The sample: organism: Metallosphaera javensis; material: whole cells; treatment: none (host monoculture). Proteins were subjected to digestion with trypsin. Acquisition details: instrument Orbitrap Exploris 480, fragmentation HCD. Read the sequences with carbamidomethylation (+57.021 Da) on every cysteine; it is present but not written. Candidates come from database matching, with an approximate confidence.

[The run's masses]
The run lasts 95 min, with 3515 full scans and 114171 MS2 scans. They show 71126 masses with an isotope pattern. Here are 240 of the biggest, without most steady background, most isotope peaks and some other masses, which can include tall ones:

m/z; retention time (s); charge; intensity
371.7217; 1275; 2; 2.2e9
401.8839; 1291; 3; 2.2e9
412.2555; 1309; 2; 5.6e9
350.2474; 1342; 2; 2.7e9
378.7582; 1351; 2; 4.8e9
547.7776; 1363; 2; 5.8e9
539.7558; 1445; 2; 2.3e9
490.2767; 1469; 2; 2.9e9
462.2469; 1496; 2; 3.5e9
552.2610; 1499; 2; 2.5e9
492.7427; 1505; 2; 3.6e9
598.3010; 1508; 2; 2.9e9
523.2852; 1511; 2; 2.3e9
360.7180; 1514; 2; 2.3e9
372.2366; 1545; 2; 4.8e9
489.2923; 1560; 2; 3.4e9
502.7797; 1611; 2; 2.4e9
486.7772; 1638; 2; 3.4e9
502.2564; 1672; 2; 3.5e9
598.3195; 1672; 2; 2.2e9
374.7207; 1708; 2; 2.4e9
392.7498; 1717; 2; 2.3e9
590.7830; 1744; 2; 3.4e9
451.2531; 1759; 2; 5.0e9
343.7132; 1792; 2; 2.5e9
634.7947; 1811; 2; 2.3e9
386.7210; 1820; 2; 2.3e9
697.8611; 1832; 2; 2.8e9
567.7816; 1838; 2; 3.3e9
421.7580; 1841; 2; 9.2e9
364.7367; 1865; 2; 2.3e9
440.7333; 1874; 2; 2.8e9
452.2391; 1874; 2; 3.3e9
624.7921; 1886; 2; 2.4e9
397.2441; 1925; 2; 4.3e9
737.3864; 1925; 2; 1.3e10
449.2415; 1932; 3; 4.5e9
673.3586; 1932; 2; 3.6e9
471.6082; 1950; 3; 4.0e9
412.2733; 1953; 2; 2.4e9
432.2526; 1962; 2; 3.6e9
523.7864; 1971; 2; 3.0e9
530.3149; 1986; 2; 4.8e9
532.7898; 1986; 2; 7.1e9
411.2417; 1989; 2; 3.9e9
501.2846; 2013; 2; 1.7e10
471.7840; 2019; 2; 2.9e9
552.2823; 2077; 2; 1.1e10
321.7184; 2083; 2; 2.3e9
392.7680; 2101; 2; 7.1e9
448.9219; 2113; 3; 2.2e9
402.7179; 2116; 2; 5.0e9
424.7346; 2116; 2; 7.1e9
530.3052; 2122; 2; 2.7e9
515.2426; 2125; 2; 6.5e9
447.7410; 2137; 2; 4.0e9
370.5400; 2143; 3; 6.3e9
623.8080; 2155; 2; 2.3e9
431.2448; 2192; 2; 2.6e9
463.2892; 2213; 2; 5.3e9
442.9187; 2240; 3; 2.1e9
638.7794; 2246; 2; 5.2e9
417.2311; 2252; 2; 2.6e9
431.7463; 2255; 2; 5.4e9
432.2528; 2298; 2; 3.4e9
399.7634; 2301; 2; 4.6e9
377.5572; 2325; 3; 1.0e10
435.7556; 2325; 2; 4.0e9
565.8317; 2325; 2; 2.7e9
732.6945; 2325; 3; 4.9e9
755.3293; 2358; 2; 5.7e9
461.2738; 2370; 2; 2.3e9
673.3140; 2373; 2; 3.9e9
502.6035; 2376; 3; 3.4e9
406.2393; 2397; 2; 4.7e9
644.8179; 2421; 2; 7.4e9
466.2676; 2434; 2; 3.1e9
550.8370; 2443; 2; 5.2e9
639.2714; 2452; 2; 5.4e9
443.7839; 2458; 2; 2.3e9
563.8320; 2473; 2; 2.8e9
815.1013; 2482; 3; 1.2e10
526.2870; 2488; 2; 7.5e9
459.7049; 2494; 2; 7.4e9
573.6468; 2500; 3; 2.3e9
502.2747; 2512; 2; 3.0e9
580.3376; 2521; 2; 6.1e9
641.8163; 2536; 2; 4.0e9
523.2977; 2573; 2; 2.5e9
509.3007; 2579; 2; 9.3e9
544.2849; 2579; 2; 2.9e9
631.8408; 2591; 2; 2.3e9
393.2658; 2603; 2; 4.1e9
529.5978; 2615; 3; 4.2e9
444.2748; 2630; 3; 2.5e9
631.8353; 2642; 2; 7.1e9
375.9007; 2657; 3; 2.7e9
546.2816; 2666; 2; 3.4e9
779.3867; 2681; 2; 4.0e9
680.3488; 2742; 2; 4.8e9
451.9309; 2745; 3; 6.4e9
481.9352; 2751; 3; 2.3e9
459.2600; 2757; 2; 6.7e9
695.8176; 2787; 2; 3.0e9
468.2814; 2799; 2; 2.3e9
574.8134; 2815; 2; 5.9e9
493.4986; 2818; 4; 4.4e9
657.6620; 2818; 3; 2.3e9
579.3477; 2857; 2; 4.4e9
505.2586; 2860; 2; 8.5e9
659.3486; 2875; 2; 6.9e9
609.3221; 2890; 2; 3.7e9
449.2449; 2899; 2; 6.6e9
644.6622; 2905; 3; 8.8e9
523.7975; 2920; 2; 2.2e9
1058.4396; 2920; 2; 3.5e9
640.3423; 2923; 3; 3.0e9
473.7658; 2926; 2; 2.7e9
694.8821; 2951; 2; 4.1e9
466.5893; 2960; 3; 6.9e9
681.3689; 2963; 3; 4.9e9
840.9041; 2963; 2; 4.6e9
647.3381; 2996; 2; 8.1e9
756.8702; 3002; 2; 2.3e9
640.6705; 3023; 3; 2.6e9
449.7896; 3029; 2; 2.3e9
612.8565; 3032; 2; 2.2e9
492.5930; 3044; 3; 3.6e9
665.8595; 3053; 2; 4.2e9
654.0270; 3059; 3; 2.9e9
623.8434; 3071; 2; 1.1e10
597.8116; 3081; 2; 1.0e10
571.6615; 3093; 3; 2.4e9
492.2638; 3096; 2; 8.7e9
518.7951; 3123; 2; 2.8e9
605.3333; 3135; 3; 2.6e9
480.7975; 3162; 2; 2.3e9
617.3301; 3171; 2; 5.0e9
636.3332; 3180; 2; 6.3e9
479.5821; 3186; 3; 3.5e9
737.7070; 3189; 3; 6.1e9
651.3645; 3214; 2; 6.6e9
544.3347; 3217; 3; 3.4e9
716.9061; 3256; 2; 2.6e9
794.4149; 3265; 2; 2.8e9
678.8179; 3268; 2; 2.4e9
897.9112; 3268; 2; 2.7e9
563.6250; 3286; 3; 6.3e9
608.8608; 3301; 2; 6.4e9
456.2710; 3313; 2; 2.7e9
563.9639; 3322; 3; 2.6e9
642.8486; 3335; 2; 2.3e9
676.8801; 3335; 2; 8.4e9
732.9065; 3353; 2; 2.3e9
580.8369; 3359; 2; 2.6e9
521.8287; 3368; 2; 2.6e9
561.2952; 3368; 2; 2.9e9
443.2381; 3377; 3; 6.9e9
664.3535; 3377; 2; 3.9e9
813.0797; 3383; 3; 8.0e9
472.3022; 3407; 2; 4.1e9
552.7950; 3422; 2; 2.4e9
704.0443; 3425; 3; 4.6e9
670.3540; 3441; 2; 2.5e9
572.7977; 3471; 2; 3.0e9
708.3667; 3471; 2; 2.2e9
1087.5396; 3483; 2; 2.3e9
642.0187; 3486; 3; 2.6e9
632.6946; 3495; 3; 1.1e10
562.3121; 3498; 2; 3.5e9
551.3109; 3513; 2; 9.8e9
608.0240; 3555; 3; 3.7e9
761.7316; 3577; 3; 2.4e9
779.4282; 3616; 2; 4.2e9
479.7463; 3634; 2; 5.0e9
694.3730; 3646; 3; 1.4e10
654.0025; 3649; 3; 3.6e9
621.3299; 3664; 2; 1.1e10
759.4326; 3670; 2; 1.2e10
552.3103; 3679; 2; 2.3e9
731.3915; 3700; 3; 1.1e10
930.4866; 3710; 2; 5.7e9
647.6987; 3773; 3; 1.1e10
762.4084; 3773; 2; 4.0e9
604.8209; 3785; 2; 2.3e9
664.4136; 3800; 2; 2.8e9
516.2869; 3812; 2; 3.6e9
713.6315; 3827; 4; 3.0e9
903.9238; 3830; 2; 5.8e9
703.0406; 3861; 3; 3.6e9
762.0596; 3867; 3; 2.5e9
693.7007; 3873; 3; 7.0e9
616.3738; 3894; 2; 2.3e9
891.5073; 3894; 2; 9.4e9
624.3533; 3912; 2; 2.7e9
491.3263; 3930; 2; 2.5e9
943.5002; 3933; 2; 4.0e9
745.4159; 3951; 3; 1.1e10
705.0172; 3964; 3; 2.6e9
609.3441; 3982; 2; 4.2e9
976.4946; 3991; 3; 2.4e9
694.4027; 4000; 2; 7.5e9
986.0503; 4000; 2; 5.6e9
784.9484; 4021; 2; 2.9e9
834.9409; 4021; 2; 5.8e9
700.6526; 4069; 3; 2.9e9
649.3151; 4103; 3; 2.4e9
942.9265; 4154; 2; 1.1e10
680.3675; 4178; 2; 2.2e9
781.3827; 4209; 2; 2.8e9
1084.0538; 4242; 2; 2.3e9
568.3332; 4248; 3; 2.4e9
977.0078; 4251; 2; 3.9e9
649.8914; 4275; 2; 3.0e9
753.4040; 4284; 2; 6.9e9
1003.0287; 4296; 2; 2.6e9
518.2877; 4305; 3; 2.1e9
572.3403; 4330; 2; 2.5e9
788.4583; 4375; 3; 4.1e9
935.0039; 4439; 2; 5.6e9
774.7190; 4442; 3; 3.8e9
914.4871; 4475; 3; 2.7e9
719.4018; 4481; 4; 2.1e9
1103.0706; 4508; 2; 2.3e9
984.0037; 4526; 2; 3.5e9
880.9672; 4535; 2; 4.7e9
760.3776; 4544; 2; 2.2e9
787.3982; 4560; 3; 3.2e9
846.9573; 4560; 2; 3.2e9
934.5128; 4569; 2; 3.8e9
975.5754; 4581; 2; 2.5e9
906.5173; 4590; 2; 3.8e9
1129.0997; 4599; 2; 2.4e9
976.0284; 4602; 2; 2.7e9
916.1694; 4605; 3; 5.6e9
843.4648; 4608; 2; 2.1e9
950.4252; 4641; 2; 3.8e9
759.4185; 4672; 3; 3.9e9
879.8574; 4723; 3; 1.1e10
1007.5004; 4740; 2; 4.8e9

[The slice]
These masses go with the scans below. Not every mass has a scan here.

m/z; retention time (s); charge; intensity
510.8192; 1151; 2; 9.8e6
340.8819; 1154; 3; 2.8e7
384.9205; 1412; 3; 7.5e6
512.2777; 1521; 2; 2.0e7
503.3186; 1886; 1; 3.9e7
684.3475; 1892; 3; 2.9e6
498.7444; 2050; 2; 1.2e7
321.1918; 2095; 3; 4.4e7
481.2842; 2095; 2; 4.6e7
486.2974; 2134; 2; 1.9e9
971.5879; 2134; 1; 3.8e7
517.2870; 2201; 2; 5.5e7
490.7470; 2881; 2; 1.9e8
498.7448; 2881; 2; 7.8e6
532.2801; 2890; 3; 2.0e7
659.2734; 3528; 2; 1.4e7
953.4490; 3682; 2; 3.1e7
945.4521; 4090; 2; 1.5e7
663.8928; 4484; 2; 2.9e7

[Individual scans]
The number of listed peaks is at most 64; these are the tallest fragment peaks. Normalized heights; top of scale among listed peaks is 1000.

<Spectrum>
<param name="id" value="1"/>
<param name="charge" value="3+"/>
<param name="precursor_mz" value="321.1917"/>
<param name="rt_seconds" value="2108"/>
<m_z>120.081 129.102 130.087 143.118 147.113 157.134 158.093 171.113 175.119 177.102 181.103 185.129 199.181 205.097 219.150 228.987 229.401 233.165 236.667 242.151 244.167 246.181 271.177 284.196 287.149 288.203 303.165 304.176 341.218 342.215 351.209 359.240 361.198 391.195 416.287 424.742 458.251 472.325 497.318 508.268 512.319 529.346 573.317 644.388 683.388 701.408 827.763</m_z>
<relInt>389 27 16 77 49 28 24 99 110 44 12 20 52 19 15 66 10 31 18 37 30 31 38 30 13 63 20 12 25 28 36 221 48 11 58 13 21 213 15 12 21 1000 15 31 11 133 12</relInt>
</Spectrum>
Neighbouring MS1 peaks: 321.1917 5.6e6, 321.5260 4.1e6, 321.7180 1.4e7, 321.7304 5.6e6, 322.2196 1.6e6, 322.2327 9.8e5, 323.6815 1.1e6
Leading candidate: LFGFRPPK
Est. probability: 99%
Peak labels: imm(F) = 120.081; y_1-H2O+ = 129.102; y_1-NH3+ = 130.087; y_1+ = 147.113; y_3++ = 171.113; a_2+ = 233.165; y_2+ = 244.167; y_3+ = 341.218; y_6++ = 351.209; int. GFR = 361.198; y_7++ = 424.742; int. GFRP = 458.251; y_4+ = 497.318; int. FGFR = 508.268; y_5+ = 644.388; y_6+ = 701.408

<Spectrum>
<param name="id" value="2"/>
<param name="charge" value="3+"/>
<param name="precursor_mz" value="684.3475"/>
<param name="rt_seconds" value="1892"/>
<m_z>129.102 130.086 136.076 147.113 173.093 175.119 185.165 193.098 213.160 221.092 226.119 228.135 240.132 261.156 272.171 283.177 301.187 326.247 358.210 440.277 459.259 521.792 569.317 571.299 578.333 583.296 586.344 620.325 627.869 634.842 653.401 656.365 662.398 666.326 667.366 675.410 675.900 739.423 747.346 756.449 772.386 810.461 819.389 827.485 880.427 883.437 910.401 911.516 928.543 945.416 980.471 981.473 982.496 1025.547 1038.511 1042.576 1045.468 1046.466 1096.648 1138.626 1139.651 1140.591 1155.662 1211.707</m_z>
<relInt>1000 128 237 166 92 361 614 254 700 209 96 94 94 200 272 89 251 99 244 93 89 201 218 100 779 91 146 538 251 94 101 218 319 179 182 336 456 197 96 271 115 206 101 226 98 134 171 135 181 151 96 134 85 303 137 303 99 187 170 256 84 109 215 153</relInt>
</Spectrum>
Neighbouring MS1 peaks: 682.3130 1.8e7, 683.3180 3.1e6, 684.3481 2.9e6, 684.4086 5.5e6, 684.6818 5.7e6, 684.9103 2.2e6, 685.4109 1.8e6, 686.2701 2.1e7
Leading candidate: ATIKNN[Deamidated]ELQKYDELENK
Est. probability: 45%
Other candidates: ATIKN[Deamidated]NELQKYDELENK (45%)
The doubt is over which residue is modified.
Peak labels, taking the likeliest candidate: y_1-H2O+ = 129.102; y_1-NH3+ = 130.086; imm(Y) = 136.076; y_1+ = 147.113; b_2+ = 173.093; y_2+ = 261.156; y_6+ = 747.346; b_7+ = 772.386; y_13++ = 819.389; y_14++ = 883.437; y_8+ = 1038.511

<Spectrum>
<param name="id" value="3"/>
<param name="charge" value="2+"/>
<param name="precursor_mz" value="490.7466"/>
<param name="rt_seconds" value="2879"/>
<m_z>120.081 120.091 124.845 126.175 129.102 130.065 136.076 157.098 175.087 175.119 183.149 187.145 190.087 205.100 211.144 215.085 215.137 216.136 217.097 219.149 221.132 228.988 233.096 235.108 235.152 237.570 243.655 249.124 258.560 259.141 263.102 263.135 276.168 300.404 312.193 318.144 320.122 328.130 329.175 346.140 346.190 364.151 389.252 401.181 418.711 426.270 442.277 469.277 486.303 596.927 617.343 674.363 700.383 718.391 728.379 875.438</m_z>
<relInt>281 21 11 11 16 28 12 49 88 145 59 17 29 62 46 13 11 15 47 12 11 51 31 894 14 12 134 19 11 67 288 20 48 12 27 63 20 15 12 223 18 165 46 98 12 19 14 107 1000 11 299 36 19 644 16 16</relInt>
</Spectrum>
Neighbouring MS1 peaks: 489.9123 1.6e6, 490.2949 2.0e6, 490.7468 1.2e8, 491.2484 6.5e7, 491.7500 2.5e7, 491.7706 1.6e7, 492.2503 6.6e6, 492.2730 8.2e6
Leading candidate: DFTMPITR
Est. probability: 99%
Peak labels: imm(F) = 120.081; y_1+ = 175.119; int. PI-CO = 183.149; int. IT-CO = 187.145; int. TM-CO = 205.100; int. PI = 211.144; int. TM-H2O = 215.085; int. IT = 215.137; int. TM = 233.096; a_2+ = 235.108; y_4++ = 243.655; int. FT = 249.124; y_2-NH3+ = 259.141; b_2+ = 263.102; y_2+ = 276.168; int. PIT = 312.193; b_3-H2O+ = 346.140; b_3+ = 364.151; y_3+ = 389.252; y_4-NH3+ = 469.277; y_4+ = 486.303; y_5+ = 617.343; y_6-H2O+ = 700.383; y_6+ = 718.391

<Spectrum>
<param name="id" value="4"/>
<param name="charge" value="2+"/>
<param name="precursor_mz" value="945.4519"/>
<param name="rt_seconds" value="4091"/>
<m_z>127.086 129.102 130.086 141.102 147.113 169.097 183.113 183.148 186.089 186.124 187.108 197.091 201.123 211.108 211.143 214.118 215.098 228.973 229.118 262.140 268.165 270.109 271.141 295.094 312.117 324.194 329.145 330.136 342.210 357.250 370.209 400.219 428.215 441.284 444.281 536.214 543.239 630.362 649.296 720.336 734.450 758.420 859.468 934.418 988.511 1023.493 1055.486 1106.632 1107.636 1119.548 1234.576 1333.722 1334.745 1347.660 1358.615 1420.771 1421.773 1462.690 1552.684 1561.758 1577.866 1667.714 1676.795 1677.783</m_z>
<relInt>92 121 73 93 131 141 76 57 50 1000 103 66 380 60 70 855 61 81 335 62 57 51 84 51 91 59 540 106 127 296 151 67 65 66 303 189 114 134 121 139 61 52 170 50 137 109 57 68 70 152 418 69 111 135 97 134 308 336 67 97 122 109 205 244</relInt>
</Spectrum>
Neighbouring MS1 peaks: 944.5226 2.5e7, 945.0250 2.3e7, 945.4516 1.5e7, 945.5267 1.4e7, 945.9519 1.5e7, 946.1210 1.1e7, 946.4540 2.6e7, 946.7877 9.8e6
Leading candidate: NVDVDIDMETQWSPLK
Est. probability: 99%
Peak labels: y_1-H2O+ = 129.102; y_1-NH3+ = 130.086; y_1+ = 147.113; int. PL-CO = 183.148; a_2+ = 186.124; b_2-NH3+ = 197.091; int. DI-CO = 201.123; int. PL = 211.143; b_2+ = 214.118; int. DI = 229.118; b_3-NH3+ = 312.117; b_3+ = 329.145; y_3+ = 357.250; a_4+ = 400.219; b_4+ = 428.215; y_4+ = 444.281; b_5+ = 543.239; y_5+ = 630.362; y_6+ = 758.420; y_7+ = 859.468; y_8+ = 988.511; y_9+ = 1119.548; y_10+ = 1234.576; y_11+ = 1347.660; y_12+ = 1462.690; y_13+ = 1561.758; y_14+ = 1676.795

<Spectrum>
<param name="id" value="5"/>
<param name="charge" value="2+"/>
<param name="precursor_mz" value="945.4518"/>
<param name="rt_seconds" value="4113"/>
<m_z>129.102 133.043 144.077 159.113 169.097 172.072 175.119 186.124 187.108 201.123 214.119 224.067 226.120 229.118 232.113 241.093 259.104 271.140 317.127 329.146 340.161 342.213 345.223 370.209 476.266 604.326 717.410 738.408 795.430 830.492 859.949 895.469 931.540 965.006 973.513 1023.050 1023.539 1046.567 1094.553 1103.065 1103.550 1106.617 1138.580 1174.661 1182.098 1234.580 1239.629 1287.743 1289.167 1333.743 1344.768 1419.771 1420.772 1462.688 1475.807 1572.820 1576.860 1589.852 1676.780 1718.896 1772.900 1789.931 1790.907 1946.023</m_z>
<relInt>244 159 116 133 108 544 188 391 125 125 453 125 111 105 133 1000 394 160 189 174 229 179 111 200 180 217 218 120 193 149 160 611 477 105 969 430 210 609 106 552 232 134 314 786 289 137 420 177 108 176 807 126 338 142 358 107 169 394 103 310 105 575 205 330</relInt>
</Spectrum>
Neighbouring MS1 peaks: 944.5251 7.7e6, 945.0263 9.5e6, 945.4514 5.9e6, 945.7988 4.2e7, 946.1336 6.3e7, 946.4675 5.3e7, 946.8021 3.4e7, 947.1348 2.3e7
Same precursor as scan 4 and at about the same time. Recurring here: scan 4's b_2+, b_3+, y_10+, y_12+ and y_14+.
Leading candidate: NVDVDIDMETQWSPLK
Est. probability: 90%
Peak labels: y_1-H2O+ = 129.102; a_2+ = 186.124; b_2+ = 214.119; b_3+ = 329.146; y_10+ = 1234.580; y_12+ = 1462.688; y_14+ = 1676.780

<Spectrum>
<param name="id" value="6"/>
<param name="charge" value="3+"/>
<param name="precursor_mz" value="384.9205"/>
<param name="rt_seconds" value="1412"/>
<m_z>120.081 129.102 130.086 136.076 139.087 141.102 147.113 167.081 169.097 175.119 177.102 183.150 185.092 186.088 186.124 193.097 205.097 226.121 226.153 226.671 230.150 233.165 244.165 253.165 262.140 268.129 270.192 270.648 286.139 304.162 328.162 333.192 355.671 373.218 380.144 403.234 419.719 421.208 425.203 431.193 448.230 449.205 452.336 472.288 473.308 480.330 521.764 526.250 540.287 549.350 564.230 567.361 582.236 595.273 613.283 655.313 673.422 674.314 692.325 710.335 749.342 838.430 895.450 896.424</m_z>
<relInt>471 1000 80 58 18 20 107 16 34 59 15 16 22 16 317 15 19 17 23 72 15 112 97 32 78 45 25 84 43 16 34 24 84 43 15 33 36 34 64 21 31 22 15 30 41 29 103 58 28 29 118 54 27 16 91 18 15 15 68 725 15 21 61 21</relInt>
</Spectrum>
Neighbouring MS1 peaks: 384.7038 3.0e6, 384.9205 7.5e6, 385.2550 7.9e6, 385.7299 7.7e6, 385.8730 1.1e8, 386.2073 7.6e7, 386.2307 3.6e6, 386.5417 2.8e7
Leading candidate: LRPLSLTKPK
Est. probability: 90%
Peak labels: y_1-H2O+ = 129.102; y_1-NH3+ = 130.086; y_1+ = 147.113; b_3-H2O++ = 175.119; y_2-H2O+ = 226.153; y_2+ = 244.165; b_2-NH3+ = 253.165; b_2+ = 270.192; a_4+ = 452.336; y_4+ = 473.308; b_4+ = 480.330; b_5-H2O+ = 549.350; b_5+ = 567.361; y_6+ = 673.422

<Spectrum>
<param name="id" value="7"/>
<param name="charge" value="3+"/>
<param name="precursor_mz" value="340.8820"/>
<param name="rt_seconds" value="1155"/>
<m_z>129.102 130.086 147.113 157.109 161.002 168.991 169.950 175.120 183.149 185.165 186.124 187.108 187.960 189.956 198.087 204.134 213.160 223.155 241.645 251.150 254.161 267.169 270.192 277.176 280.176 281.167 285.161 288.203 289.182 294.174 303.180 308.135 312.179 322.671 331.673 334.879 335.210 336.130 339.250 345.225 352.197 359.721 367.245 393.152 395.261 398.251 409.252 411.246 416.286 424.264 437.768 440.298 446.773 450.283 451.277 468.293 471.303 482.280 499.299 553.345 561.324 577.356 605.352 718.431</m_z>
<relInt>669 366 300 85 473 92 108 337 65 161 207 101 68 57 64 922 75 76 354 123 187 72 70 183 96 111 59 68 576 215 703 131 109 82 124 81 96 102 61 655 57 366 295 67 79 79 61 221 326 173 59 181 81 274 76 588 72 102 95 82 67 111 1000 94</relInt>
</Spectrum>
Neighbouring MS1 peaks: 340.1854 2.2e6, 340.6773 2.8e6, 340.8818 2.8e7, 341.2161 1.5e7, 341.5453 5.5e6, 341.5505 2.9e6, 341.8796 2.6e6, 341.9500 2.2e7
Leading candidate: RPITHLVGK
Est. probability: 99%
Peak labels: y_1-H2O+ = 129.102; y_1-NH3+ = 130.086; y_1+ = 147.113; b_3-H2O++ = 175.120; int. LV-CO = 185.165; y_2-H2O+ = 186.124; y_2-NH3+ = 187.108; y_2+ = 204.134; int. LV = 213.160; int. HL-CO = 223.155; int. HL = 251.150; b_2+ = 254.161; y_5++ = 277.176; b_5-H2O++ = 294.174; b_5++ = 303.180; precursor-H2O+++ = 334.879; precursor-NH3+++ = 335.210; a_3+ = 339.250; int. ITH = 352.197; b_6++ = 359.721; b_3+ = 367.245; b_7++ = 409.252; y_4+ = 416.286; b_8++ = 437.768; a_4+ = 440.298; b_4-H2O+ = 450.283; b_4+ = 468.293; y_5+ = 553.345; a_5+ = 577.356; b_5+ = 605.352; b_6+ = 718.431

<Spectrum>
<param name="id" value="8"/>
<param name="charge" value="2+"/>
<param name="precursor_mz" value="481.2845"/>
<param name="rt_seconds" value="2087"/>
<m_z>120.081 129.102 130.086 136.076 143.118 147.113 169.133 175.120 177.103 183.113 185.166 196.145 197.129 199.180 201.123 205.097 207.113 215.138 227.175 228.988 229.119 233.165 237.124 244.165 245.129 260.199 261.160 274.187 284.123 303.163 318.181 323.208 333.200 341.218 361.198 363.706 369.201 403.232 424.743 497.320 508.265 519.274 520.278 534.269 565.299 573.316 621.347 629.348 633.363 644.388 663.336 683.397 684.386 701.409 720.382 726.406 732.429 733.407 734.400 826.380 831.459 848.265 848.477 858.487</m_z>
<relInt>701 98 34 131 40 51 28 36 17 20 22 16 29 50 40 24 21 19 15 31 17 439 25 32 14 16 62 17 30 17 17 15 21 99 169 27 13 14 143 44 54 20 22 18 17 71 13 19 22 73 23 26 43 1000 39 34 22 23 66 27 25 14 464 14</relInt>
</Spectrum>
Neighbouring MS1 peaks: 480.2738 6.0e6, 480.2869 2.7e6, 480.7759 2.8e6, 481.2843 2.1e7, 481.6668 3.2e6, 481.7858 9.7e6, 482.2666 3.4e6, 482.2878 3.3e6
The same neutral mass as scan 1, at another charge and at about the same time. The peaks in common include that scan's y_1+, y_2+, y_3+, y_4+, y_5+, y_6+ and y_7++.
Leading candidate: LFGFRPPK
Est. probability: 99%
Peak labels: imm(F) = 120.081; y_1-H2O+ = 129.102; y_1-NH3+ = 130.086; y_1+ = 147.113; int. FG-CO = 177.103; int. FG = 205.097; a_2+ = 233.165; y_2+ = 244.165; b_2+ = 261.160; b_3+ = 318.181; y_3-H2O+ = 323.208; y_3+ = 341.218; int. GFR = 361.198; y_7++ = 424.743; y_4+ = 497.320; int. FGFR = 508.265; b_5+ = 621.347; y_5+ = 644.388; y_6-NH3+ = 684.386; y_6+ = 701.409; y_7-NH3+ = 831.459; y_7+ = 848.477

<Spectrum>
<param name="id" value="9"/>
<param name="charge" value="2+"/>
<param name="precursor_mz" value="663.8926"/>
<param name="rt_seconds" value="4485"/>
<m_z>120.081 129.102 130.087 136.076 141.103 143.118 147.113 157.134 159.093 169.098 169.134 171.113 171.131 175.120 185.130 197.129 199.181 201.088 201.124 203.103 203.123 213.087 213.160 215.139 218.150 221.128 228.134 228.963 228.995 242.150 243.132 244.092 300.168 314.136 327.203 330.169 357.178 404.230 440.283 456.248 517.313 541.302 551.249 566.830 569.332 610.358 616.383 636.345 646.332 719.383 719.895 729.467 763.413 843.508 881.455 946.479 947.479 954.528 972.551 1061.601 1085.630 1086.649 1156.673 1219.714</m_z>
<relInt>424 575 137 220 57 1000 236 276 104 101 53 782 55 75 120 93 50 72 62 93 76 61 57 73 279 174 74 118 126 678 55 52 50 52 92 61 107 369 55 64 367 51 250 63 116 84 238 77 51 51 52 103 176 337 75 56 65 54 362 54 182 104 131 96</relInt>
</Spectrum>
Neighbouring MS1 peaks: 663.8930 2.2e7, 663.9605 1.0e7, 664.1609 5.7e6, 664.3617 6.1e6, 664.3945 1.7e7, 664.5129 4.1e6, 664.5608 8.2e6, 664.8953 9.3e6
Leading candidate: GLALENLVLWAK
Est. probability: 99%
Peak labels: y_1-H2O+ = 129.102; y_1-NH3+ = 130.087; a_2+ = 143.118; y_1+ = 147.113; int. LA-CO = 157.134; imm(W) = 159.093; b_2+ = 171.113; int. LA = 185.130; y_2-NH3+ = 201.124; int. LV = 213.160; int. LE-CO = 215.139; y_2+ = 218.150; int. NL = 228.134; b_3+ = 242.150; int. LE = 243.132; int. EN = 244.092; int. LW = 300.168; int. NLV = 327.203; int. LEN = 357.178; y_3+ = 404.230; int. ENLV = 456.248; y_4+ = 517.313; y_5+ = 616.383; y_6+ = 729.467; y_7+ = 843.508; y_8+ = 972.551; y_9+ = 1085.630; y_10+ = 1156.673

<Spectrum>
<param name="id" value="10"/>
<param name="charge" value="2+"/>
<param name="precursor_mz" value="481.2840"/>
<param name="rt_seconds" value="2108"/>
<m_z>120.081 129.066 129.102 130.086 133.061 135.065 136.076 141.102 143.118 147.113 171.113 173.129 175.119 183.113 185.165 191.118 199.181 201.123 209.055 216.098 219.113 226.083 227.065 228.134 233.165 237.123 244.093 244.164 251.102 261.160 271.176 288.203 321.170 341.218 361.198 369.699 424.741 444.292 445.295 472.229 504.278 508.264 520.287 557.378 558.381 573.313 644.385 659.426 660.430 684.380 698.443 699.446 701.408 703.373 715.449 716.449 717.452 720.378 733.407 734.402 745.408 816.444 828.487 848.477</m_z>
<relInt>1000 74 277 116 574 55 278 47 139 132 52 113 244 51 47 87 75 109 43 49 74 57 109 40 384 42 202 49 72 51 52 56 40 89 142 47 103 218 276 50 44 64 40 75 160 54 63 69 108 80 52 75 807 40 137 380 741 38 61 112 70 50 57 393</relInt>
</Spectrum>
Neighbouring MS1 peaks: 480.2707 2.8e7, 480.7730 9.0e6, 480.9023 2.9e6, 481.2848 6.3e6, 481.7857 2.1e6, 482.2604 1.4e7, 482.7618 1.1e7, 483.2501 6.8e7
The same neutral mass as scan 1, at another charge and at about the same time. The peaks in common include that scan's y_1+, y_2+, y_3+, y_5+, y_6+ and y_7++.
Leading candidate: LFGFRPPK
Est. probability: 99%
Peak labels: imm(F) = 120.081; y_1-H2O+ = 129.102; y_1-NH3+ = 130.086; y_1+ = 147.113; a_2+ = 233.165; y_2+ = 244.164; b_2+ = 261.160; y_3+ = 341.218; int. GFR = 361.198; y_7++ = 424.741; int. FGFR = 508.264; y_5+ = 644.385; y_6-NH3+ = 684.380; y_6+ = 701.408; y_7+ = 848.477

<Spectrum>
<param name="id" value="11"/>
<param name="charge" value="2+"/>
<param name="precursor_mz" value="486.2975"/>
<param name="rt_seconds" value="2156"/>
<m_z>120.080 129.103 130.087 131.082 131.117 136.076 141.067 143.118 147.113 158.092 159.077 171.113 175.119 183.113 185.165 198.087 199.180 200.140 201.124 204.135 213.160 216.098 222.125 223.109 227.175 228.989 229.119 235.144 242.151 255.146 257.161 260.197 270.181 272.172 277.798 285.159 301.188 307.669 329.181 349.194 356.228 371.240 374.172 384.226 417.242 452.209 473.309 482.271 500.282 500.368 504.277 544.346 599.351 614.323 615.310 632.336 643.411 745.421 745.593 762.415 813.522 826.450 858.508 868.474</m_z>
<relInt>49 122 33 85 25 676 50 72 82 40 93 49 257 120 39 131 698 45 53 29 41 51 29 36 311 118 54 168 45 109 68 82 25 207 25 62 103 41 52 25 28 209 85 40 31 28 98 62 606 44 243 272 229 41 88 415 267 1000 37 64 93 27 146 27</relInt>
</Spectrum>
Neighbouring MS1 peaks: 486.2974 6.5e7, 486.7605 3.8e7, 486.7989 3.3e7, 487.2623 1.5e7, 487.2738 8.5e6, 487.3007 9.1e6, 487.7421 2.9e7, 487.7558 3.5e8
Leading candidate: GTGLVAGGVLK
Est. probability: 99%
Peak labels: y_1-H2O+ = 129.103; y_1-NH3+ = 130.087; a_2+ = 131.082; b_2-H2O+ = 141.067; y_1+ = 147.113; b_2+ = 159.077; b_3-H2O+ = 198.087; b_3+ = 216.098; y_2+ = 260.197; a_4+ = 301.188; b_4+ = 329.181; y_5+ = 473.309; y_6+ = 544.346; y_7+ = 643.411; y_9+ = 813.522

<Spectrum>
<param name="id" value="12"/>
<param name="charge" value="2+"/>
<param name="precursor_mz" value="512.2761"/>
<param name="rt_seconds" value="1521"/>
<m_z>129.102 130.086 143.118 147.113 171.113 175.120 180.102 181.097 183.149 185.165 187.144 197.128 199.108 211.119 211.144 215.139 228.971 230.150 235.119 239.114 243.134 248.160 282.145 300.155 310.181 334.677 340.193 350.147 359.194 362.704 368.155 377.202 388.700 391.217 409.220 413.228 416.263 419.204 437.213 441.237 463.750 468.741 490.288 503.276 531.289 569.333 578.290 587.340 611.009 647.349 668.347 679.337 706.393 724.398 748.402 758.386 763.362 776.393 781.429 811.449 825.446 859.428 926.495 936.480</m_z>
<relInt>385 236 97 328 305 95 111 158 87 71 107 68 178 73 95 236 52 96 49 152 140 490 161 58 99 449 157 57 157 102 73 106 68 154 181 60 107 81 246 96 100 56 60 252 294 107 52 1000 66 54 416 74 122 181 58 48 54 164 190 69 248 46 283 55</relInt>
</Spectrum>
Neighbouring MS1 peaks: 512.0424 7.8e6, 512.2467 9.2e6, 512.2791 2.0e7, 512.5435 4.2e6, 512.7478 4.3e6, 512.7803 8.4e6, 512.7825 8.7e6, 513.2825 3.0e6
Leading candidate: PTTHPIETK
Est. probability: 99%
Peak labels: y_1-H2O+ = 129.102; y_1-NH3+ = 130.086; y_1+ = 147.113; a_2+ = 171.113; b_2-H2O+ = 181.097; int. PI-CO = 183.149; b_2+ = 199.108; int. TH-CO = 211.119; int. PI = 211.144; int. IE-CO = 215.139; y_2-H2O+ = 230.150; int. HP = 235.119; int. TH = 239.114; int. IE = 243.134; y_2+ = 248.160; b_3-H2O+ = 282.145; b_3+ = 300.155; y_3-H2O+ = 359.194; y_6++ = 362.704; y_3+ = 377.202; b_7++ = 388.700; a_4+ = 409.220; y_7++ = 413.228; b_4-H2O+ = 419.204; b_4+ = 437.213; int. PIET = 441.237; y_8++ = 463.750; y_4+ = 490.288; precursor-H2O++ = 503.276; y_5-H2O+ = 569.333; y_5+ = 587.340; b_6+ = 647.349; y_6-H2O+ = 706.393; y_6+ = 724.398; a_7+ = 748.402; b_7-H2O+ = 758.386; b_7+ = 776.393; y_7+ = 825.446; b_8-H2O+ = 859.428; y_8+ = 926.495

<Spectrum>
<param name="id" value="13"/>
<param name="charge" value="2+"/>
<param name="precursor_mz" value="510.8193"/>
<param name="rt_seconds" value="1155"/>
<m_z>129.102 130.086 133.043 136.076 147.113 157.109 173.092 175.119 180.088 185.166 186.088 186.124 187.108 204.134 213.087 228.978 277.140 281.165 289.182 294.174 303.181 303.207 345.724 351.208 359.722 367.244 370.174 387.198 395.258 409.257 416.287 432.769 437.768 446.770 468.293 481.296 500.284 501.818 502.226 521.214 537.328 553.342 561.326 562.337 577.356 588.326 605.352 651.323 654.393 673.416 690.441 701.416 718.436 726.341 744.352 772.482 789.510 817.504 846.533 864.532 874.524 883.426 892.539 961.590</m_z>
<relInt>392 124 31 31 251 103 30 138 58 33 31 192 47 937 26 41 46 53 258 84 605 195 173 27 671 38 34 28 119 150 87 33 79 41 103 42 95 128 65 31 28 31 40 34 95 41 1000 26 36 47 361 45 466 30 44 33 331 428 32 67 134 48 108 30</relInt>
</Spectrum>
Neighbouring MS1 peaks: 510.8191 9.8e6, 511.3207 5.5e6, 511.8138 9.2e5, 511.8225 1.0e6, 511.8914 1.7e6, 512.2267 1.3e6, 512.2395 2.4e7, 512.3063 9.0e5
The same neutral mass as scan 7, in a different charge state and at about the same time. Recurring here: that scan's b_6+, b_6++, b_7++, b_8++, y_1+, y_2+, y_4+ and y_5+.
Leading candidate: RPITHLVGK
Est. probability: 99%
Peak labels: y_1-H2O+ = 129.102; y_1-NH3+ = 130.086; y_1+ = 147.113; y_2-H2O+ = 186.124; y_2-NH3+ = 187.108; y_2+ = 204.134; b_5-H2O++ = 294.174; b_5++ = 303.181; b_6-NH3++ = 351.208; b_6++ = 359.722; b_3+ = 367.244; b_7++ = 409.257; y_4+ = 416.287; y_8++ = 432.769; b_8++ = 437.768; b_4+ = 468.293; precursor-H2O++ = 501.818; y_5+ = 553.342; int. PITHL = 562.337; a_5+ = 577.356; b_5-NH3+ = 588.326; b_5+ = 605.352; y_6+ = 654.393; a_6+ = 690.441; b_6-NH3+ = 701.416; b_6+ = 718.436; a_7+ = 789.510; b_7+ = 817.504; a_8+ = 846.533; y_8+ = 864.532; b_8+ = 874.524

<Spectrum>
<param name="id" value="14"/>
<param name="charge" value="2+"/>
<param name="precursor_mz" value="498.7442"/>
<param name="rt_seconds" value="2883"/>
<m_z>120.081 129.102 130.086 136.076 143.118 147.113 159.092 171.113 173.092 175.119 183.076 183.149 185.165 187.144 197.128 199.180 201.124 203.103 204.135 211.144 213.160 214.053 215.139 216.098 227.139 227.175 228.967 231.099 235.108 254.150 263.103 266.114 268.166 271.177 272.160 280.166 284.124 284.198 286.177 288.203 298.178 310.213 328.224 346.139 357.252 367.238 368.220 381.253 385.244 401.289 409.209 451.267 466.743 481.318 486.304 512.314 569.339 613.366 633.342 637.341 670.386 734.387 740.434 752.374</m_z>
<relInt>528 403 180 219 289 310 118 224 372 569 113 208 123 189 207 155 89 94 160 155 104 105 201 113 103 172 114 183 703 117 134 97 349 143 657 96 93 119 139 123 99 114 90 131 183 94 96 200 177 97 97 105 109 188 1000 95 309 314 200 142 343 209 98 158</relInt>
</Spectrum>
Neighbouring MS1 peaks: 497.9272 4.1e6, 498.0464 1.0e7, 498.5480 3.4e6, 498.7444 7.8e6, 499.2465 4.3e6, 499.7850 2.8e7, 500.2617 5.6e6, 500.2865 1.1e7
Compared with scan 3, this peptide measures about 16.00 Da heavier. Shared peaks include that scan's b_2+, y_1+ and y_4+. Moved by the same mass: scan 3's y_5+ to 633.342, y_6+ to 734.387.
Leading candidate: DFTM[Oxidation]PITR
Est. probability: 98%
Peak labels: imm(F) = 120.081; y_1+ = 175.119; a_2+ = 235.108; b_2+ = 263.103; b_3-H2O+ = 346.139; precursor-CH4SO++ = 466.743; y_4+ = 486.304; y_5-CH4SO+ = 569.339; y_5+ = 633.342; y_6-CH4SO+ = 670.386; y_6+ = 734.387

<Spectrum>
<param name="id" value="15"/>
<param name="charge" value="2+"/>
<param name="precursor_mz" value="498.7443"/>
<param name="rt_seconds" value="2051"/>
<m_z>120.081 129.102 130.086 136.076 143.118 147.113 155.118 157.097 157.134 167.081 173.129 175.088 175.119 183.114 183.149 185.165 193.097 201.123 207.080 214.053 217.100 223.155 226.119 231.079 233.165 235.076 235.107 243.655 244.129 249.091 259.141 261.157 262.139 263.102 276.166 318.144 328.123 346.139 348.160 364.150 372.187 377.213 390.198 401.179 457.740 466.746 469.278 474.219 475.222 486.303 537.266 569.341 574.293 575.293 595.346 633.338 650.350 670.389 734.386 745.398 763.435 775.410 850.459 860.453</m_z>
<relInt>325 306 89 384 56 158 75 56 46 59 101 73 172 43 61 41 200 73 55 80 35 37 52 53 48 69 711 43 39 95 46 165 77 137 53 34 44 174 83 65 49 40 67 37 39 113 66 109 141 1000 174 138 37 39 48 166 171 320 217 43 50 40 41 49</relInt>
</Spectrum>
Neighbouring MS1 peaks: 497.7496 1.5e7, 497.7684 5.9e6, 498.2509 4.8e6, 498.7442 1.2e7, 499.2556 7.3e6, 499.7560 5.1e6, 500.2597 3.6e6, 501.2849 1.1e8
Same precursor as scan 14, but 14 min earlier. Recurring here: scan 14's b_2+, y_1+, y_4+, y_5+ and y_6+.
Leading candidate: DFTM[Oxidation]PITR
Est. probability: 99%
Peak labels: imm(F) = 120.081; y_1+ = 175.119; int. TM[Oxidation]-H2O = 231.079; a_2+ = 235.107; y_4++ = 243.655; int. TM[Oxidation] = 249.091; y_2-NH3+ = 259.141; b_2+ = 263.102; y_2+ = 276.166; b_3-H2O+ = 346.139; b_3+ = 364.150; precursor-CH4SO++ = 466.746; y_4-NH3+ = 469.278; y_4+ = 486.303; y_5-CH4SO+ = 569.341; y_5+ = 633.338; y_6-CH4SO+ = 670.389; y_6+ = 734.386
Probably mixed in: M[Oxidation]SILFENK/2 at m/z 499.26, with y_1+ = 147.113; b_2+ = 235.076; y_2+ = 261.157; b_3+ = 348.160; y_3+ = 390.198; y_4+ = 537.266; y_5+ = 650.350; y_6+ = 763.435

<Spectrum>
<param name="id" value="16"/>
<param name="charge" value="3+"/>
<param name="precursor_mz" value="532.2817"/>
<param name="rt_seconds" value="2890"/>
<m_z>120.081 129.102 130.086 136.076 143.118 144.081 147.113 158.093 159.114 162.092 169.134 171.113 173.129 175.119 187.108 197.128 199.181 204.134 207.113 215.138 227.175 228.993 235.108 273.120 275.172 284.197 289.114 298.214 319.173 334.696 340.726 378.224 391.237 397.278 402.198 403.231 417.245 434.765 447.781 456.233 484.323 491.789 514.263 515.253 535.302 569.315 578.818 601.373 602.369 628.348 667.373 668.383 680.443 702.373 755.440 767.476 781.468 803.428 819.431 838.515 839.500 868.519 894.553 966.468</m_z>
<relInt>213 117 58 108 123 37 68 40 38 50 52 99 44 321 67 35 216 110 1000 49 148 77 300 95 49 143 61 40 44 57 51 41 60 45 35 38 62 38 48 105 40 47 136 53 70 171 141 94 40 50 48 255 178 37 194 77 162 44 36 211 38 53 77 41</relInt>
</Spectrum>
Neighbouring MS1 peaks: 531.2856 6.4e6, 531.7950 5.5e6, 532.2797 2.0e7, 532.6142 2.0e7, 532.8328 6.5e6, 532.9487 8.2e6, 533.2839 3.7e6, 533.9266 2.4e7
Leading candidate: unknown

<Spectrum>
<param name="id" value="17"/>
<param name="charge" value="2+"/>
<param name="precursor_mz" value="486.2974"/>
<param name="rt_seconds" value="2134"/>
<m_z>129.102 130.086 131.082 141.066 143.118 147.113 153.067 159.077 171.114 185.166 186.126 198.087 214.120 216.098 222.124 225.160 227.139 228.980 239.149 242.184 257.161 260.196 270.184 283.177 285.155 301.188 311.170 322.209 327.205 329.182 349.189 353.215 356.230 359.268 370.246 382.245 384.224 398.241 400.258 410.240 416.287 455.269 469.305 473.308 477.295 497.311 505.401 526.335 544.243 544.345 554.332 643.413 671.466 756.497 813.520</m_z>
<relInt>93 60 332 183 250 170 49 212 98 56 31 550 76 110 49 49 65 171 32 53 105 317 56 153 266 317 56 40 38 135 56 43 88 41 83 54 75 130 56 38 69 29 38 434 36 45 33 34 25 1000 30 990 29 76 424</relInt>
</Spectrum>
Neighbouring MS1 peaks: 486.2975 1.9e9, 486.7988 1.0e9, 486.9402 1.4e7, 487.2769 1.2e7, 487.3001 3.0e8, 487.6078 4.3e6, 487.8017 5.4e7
Same precursor as scan 11 and at about the same time. Recurring here: that scan's b_3+, b_4+, y_1+, y_2+, y_5+, y_6+, y_7+ and y_9+.
Leading candidate: GTGLVAGGVLK
Est. probability: 99%
Peak labels: y_1-H2O+ = 129.102; y_1-NH3+ = 130.086; a_2+ = 131.082; b_2-H2O+ = 141.066; int. GL-CO = 143.118; y_1+ = 147.113; b_2+ = 159.077; int. GL = 171.114; b_3-H2O+ = 198.087; int. GGV = 214.120; b_3+ = 216.098; y_2+ = 260.196; int. GLV = 270.184; int. VAGG = 285.155; a_4+ = 301.188; b_4-H2O+ = 311.170; y_7++ = 322.209; int. GGVL = 327.205; b_4+ = 329.182; y_3+ = 359.268; b_5-H2O+ = 410.240; y_4+ = 416.287; y_5+ = 473.308; precursor-H2O++ = 477.295; y_6+ = 544.345; y_7+ = 643.413; y_8+ = 756.497; y_9+ = 813.520

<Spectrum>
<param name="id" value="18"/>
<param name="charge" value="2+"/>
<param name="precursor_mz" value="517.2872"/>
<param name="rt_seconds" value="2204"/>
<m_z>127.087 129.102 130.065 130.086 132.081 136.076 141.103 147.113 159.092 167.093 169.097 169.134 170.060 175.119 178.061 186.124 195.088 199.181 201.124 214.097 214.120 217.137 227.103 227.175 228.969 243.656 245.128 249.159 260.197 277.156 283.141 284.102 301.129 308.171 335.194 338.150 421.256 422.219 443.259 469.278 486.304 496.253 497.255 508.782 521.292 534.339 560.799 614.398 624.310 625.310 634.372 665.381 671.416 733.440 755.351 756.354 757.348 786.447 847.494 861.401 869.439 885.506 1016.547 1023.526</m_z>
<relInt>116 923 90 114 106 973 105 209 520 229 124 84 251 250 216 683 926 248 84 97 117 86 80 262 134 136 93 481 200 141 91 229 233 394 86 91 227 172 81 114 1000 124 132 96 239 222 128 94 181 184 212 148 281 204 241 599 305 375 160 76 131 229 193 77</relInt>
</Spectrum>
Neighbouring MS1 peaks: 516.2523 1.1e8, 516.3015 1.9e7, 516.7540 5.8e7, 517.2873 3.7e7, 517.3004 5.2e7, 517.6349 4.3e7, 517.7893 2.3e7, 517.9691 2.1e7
Leading candidate: WNVIVSSTK
Est. probability: 99%
Peak labels: y_1-H2O+ = 129.102; y_1-NH3+ = 130.086; y_1+ = 147.113; imm(W) = 159.092; b_2-NH3+ = 284.102; b_2+ = 301.129; y_3+ = 335.194; y_4+ = 422.219; b_4-NH3+ = 496.253; precursor-NH3++ = 508.782; y_5+ = 521.292; y_6+ = 634.372; y_7+ = 733.440; y_8+ = 847.494; b_8-H2O+ = 869.439

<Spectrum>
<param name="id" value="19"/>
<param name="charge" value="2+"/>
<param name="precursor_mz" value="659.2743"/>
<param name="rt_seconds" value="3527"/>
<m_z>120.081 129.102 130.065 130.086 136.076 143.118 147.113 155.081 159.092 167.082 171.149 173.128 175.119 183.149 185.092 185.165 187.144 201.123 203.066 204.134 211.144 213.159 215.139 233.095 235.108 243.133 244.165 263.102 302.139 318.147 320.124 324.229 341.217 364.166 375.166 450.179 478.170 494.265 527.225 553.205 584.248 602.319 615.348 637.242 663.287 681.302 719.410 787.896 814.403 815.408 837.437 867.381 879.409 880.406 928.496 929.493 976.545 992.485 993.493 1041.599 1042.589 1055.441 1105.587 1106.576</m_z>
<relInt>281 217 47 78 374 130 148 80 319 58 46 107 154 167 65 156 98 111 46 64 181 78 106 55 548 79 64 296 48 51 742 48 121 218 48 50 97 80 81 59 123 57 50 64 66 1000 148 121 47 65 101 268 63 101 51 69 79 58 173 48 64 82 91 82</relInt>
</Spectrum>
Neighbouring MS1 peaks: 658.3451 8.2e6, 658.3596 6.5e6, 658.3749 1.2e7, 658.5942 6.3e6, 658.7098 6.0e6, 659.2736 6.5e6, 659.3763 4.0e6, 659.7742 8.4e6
Leading candidate: DFGMWPGYCGK
Est. probability: 99%
Peak labels: imm(F) = 120.081; y_1-H2O+ = 129.102; y_1-NH3+ = 130.086; imm(Y) = 136.076; y_1+ = 147.113; int. PG = 155.081; imm(W) = 159.092; y_2+ = 204.134; a_2+ = 235.108; b_2+ = 263.102; int. PGY = 318.147; b_3+ = 320.124; y_3+ = 364.166; y_4+ = 527.225; y_5+ = 584.248; b_5+ = 637.242; y_6+ = 681.302; y_7+ = 867.381; y_9+ = 1055.441

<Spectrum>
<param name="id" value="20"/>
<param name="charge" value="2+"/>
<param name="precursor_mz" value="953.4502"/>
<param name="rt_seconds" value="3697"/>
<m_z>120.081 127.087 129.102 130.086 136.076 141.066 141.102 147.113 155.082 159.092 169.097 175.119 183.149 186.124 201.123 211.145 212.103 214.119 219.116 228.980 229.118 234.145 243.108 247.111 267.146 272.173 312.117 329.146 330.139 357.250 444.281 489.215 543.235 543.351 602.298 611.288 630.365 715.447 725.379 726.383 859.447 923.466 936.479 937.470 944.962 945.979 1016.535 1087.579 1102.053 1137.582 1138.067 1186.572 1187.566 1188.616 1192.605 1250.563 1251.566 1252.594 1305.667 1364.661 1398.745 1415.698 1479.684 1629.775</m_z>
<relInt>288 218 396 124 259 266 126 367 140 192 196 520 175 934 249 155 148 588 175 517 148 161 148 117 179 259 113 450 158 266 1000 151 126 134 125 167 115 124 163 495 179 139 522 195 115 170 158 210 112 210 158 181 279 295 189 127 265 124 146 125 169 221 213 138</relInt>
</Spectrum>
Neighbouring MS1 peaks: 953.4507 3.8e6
Relative to scan 4, this peptide measures about 16.00 Da heavier. The peaks in common include that scan's b_2+, b_3+, b_5+, y_1+, y_3+, y_4+ and y_5+. Shifted by that mass: scan 4's y_10+ to 1250.563.
Leading candidate: NVDVDIDM[Oxidation]ETQWSPLK
Est. probability: 99%
Peak labels: y_1-H2O+ = 129.102; y_1-NH3+ = 130.086; y_1+ = 147.113; imm(W) = 159.092; a_2+ = 186.124; b_2+ = 214.119; b_3-NH3+ = 312.117; b_3+ = 329.146; y_3+ = 357.250; y_4+ = 444.281; b_5+ = 543.235; y_5+ = 630.365; y_10-CH4SO+ = 1186.572; y_10+ = 1250.563

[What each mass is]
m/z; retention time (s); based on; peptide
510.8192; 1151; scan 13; RPITHLVGK
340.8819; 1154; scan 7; RPITHLVGK
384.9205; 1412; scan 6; LRPLSLTKPK
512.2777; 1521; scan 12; PTTHPIETK
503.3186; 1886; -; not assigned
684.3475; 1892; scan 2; ATIKNN[Deamidated]ELQKYDELENK (site uncertain)
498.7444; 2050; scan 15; DFTM[Oxidation]PITR
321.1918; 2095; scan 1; LFGFRPPK
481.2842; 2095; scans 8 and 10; LFGFRPPK
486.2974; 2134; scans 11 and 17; GTGLVAGGVLK
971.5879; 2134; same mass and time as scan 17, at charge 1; GTGLVAGGVLK
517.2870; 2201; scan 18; WNVIVSSTK
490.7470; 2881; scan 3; DFTMPITR
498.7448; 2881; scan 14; DFTM[Oxidation]PITR
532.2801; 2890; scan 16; not assigned
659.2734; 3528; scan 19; DFGMWPGYCGK
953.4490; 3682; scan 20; NVDVDIDM[Oxidation]ETQWSPLK
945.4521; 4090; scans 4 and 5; NVDVDIDMETQWSPLK
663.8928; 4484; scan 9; GLALENLVLWAK